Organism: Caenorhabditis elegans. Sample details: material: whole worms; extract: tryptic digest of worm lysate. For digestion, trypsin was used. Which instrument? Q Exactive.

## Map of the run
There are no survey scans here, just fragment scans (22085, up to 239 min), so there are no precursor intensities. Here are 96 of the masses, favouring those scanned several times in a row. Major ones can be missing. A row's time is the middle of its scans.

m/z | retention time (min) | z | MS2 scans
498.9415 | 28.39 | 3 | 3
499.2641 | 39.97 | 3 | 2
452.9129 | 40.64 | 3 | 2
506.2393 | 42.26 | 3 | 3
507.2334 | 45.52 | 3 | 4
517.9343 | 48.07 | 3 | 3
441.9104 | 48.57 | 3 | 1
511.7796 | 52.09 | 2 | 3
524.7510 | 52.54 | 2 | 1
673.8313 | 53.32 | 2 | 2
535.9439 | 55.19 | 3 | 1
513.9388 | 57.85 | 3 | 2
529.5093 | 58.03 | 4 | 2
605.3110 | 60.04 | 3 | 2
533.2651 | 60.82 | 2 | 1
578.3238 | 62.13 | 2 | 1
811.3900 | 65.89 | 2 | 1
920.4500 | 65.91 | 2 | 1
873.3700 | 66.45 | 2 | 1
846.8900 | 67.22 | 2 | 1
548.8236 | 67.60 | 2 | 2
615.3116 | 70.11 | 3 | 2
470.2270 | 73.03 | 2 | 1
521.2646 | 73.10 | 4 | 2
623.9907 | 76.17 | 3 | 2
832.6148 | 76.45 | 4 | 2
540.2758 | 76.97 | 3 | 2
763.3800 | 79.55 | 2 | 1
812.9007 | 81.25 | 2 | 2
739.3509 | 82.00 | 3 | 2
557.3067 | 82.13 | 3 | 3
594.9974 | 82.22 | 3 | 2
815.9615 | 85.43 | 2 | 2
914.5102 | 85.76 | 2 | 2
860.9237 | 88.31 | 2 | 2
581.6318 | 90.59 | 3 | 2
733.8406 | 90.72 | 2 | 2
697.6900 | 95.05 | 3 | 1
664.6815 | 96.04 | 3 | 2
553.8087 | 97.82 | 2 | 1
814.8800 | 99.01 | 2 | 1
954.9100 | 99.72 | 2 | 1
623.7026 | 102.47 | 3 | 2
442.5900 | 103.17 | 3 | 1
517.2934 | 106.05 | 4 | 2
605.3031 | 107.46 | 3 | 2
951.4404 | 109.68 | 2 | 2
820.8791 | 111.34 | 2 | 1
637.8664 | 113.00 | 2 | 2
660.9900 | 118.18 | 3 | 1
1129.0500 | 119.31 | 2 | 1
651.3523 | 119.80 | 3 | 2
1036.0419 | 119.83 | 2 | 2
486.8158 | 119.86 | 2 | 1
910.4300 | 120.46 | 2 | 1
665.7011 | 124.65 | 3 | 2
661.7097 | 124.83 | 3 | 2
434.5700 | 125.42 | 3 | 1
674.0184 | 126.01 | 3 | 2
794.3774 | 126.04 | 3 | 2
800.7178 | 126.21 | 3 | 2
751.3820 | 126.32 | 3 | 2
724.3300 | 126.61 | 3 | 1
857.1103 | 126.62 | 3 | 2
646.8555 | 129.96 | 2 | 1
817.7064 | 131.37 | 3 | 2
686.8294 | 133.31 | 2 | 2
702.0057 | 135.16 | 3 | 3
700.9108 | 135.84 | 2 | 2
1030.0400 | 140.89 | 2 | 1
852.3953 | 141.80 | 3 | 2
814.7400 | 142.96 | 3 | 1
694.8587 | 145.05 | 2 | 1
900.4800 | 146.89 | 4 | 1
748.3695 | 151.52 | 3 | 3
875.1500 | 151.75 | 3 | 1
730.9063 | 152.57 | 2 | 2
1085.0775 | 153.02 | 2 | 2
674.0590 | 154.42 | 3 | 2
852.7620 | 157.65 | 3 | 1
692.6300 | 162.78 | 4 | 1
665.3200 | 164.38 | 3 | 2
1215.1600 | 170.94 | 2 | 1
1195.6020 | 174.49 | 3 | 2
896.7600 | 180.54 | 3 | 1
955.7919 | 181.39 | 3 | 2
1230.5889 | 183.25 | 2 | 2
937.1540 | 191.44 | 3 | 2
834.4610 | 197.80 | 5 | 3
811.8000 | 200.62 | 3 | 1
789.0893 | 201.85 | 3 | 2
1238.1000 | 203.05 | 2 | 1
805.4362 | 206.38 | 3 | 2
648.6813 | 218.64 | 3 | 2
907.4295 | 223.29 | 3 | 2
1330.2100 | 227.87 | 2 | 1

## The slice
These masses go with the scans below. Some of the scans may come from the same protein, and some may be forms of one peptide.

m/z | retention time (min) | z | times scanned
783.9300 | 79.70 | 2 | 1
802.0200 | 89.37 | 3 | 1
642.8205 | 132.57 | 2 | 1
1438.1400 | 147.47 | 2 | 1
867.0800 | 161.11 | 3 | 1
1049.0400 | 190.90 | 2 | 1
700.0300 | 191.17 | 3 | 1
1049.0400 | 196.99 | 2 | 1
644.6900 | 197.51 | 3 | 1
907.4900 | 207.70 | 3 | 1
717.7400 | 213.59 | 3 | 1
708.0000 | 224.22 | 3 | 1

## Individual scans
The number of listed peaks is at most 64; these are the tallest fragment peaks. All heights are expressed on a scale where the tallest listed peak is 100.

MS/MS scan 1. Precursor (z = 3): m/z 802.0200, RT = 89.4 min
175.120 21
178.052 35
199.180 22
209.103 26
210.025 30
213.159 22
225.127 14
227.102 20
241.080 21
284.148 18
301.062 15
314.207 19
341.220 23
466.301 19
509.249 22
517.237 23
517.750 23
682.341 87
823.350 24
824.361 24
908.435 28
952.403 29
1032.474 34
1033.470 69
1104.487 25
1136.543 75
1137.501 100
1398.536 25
Fragment assignments: 175.12 -> y1, 823.35 -> y6, 952.40 -> y7, 1137.50 -> y9, 682.34 -> b6, 908.44 -> b8, 1136.54 -> b10, 227.10 -> int(PE)
Candidate peptides:
- RNWGPAPEVEMGQEDEEQFR (0.90)

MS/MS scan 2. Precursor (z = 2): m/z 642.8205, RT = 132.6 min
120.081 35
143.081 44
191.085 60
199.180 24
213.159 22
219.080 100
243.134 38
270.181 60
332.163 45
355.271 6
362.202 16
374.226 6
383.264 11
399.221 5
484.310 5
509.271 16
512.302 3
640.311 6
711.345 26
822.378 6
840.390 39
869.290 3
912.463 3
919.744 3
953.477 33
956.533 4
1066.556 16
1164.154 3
Fragment assignments: 362.20 -> y3, 509.27 -> y4, 640.31 -> y5, 711.35 -> y6, 840.39 -> y7, 953.48 -> y8, 1066.56 -> y9, 219.08 -> b2, 332.16 -> b3, 822.38 -> y7-H2O, 191.09 -> a2, 243.13 -> int(LE), 120.08 -> immonium F
Candidate peptides:
- SMLLEAMFNTK (0.99)

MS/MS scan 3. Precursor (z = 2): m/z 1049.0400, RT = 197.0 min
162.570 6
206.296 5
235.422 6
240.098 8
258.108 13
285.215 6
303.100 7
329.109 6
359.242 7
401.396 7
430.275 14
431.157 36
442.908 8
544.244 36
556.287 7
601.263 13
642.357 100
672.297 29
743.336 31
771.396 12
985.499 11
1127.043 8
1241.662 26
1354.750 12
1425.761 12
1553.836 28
Fragment assignments: 359.24 -> y3, 430.28 -> y4, 642.36 -> y6, 771.40 -> y7, 1241.66 -> y11, 1354.75 -> y12, 1425.76 -> y13, 1553.84 -> y15, 303.10 -> b2, 431.16 -> b3, 544.24 -> b4, 601.26 -> b5, 672.30 -> b6, 743.34 -> b7, 240.10 -> int(EQ-H2O), 258.11 -> int(EQ)
Candidate peptides:
- (ac)-MEQIGAALQQTLEPDAAIR (0.99)

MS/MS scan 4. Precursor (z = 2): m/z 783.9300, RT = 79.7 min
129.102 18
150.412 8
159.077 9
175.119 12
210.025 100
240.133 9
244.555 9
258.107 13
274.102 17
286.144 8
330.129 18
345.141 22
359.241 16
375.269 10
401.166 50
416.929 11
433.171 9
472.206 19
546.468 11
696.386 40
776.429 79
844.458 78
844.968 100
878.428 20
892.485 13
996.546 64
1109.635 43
Fragment assignments: 996.55 -> y9, 1109.64 -> y10, 159.08 -> b2, 274.10 -> b3, 345.14 -> b4, 129.10 -> y1-H2O, 892.49 -> y8-NH3, 696.39 -> y13-NH3 2+, 258.11 -> int(ADA)
Candidate peptides:
- SADALLSSNTPILHK (0.90)

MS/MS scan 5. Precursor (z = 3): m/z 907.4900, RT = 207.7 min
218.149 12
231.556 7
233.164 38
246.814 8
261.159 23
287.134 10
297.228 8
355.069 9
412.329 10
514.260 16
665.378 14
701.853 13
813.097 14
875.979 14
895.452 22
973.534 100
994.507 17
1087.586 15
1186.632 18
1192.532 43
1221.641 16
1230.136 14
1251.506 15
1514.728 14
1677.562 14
Fragment assignments: 218.15 -> y2, 895.45 -> y8, 994.51 -> y9, 1221.64 -> y11, 973.53 -> y18 2+, 1087.59 -> y20 2+, 261.16 -> b2, 233.16 -> a2, 287.13 -> int(SAQ)
Candidate peptides:
- IFSAQN(deam)LPVSSILQNLVTAFDKDAK (0.65)
- IFSAQNLPVSSILQNLVTAFDKDAK selected as M+1 (0.20)
Either deamidation, or the instrument picked a heavier isotope.

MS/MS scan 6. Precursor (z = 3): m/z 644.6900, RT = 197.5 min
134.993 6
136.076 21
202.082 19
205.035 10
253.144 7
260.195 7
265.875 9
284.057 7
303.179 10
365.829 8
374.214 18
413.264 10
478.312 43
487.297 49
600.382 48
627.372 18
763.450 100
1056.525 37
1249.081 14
Fragment assignments: 303.18 -> y2, 374.21 -> y3, 487.30 -> y4, 600.38 -> y5, 763.45 -> y6, 202.08 -> b2, 1056.53 -> b10, 136.08 -> immonium Y
Candidate peptides:
- SNVQEILSNALYLIAQR (0.90)

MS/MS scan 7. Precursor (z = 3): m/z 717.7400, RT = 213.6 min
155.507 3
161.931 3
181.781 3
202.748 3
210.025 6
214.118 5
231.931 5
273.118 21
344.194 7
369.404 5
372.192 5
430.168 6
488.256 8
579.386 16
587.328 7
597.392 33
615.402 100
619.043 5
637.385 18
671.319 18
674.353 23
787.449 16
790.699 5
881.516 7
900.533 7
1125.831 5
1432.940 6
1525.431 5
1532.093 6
Fragment assignments: 488.26 -> y4, 587.33 -> y5, 674.35 -> y6, 787.45 -> y7, 900.53 -> y8, 273.12 -> b3, 372.19 -> b4, 881.52 -> y17-H2O 2+, 344.19 -> a4
Candidate peptides:
- SANVPAALSVLEVILSVNAQR (0.90)

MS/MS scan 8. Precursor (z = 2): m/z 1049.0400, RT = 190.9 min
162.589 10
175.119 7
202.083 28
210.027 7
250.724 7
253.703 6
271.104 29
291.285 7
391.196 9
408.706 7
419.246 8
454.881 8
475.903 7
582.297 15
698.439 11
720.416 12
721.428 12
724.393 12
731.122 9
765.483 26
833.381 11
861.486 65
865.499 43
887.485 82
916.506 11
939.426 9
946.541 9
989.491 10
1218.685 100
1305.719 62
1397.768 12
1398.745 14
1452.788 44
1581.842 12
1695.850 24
Fragment assignments: 175.12 -> y1, 391.20 -> y3, 861.49 -> y7, 1218.69 -> y10, 1305.72 -> y11, 1452.79 -> y12, 1695.85 -> y14, 202.08 -> b2, 271.10 -> b3-H2O
Candidate peptides:
- NSSIDQFSPFLPFLLSER (0.90)

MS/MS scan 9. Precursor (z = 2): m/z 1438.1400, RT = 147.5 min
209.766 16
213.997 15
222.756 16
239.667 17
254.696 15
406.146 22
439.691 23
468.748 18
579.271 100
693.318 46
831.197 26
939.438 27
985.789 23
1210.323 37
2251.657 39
Fragment assignments: 579.27 -> y4, 693.32 -> y5, 939.44 -> y7
Candidate peptides:
- AVLSPEEEQASMYNAEGEFVNPFC(cam)R selected as M+1 (0.50)
- something else (0.50)

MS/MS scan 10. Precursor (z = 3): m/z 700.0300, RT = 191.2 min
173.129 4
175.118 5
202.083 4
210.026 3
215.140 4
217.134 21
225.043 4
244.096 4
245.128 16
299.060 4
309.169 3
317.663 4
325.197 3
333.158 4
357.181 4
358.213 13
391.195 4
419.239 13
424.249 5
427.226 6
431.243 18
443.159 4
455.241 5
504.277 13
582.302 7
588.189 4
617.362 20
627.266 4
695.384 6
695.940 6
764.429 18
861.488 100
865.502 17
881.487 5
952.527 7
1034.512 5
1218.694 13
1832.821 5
Fragment assignments: 175.12 -> y1, 391.20 -> y3, 504.28 -> y4, 617.36 -> y5, 764.43 -> y6, 861.49 -> y7, 431.24 -> y7 2+, 1218.69 -> y10, 202.08 -> b2, 627.27 -> b6-H2O, 217.13 -> int(PF-CO), 245.13 -> int(PF), 358.21 -> int(PFL)
Candidate peptides:
- NSSIDQFSPFLPFLLSER selected as M+1 (0.90)

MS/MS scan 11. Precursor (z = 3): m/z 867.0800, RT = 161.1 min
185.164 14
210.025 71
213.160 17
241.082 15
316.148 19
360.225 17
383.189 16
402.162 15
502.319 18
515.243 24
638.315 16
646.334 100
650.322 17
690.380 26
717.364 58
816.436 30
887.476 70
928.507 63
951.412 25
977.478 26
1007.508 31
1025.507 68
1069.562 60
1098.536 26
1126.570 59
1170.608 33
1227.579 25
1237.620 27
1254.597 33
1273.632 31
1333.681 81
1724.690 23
Fragment assignments: 502.32 -> y4, 690.38 -> y6, 1025.51 -> y9, 402.16 -> b4, 515.24 -> b5
Candidate peptides:
- SAQDLVQSC(cam)ENIQTGMFGMLIEK (0.90)

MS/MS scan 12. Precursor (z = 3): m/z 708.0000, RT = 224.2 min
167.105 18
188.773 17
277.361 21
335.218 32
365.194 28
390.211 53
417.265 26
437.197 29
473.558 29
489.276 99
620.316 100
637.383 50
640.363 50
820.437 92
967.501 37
Fragment assignments: 390.21 -> y3, 489.28 -> y4, 620.32 -> y5, 820.44 -> y7, 967.50 -> y8
Candidate peptides:
- YDTMVC(cam)AALEFLSMVSQR selected as M+1 (0.90)

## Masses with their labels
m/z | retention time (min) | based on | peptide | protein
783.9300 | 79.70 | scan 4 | SADALLSSNTPILHK | xpo-2
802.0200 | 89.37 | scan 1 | RNWGPAPEVEMGQEDEEQFR | xpo-2
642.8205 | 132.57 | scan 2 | SMLLEAMFNTK | xpo-2
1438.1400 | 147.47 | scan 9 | AVLSPEEEQASMYNAEGEFVNPFC(cam)R selected as M+1 (uncertain) | xpo-2, if the peptide is right
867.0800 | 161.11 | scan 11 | SAQDLVQSC(cam)ENIQTGMFGMLIEK | xpo-2
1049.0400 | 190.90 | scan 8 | NSSIDQFSPFLPFLLSER | xpo-2
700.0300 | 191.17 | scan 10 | NSSIDQFSPFLPFLLSER selected as M+1 | xpo-2
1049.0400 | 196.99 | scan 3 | (ac)-MEQIGAALQQTLEPDAAIR | xpo-2
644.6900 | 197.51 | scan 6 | SNVQEILSNALYLIAQR | xpo-2
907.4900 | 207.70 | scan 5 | IFSAQN(deam)LPVSSILQNLVTAFDKDAK (uncertain) | xpo-2
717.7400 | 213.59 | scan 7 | SANVPAALSVLEVILSVNAQR | xpo-2
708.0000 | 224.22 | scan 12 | YDTMVC(cam)AALEFLSMVSQR selected as M+1 | xpo-2

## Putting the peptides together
- Scans 1, 2, 3, 4, 5, 6, 7, 8, 10, 11 and 12: 10 peptides of Exportin-2 (xpo-2, Q965V4). These scans cover residues 1-19, 68-115, 304-321, 493-507, 524-548, 657-674, 679-699 and 779-801 of its 938 residues. Scan 9 may belong here too.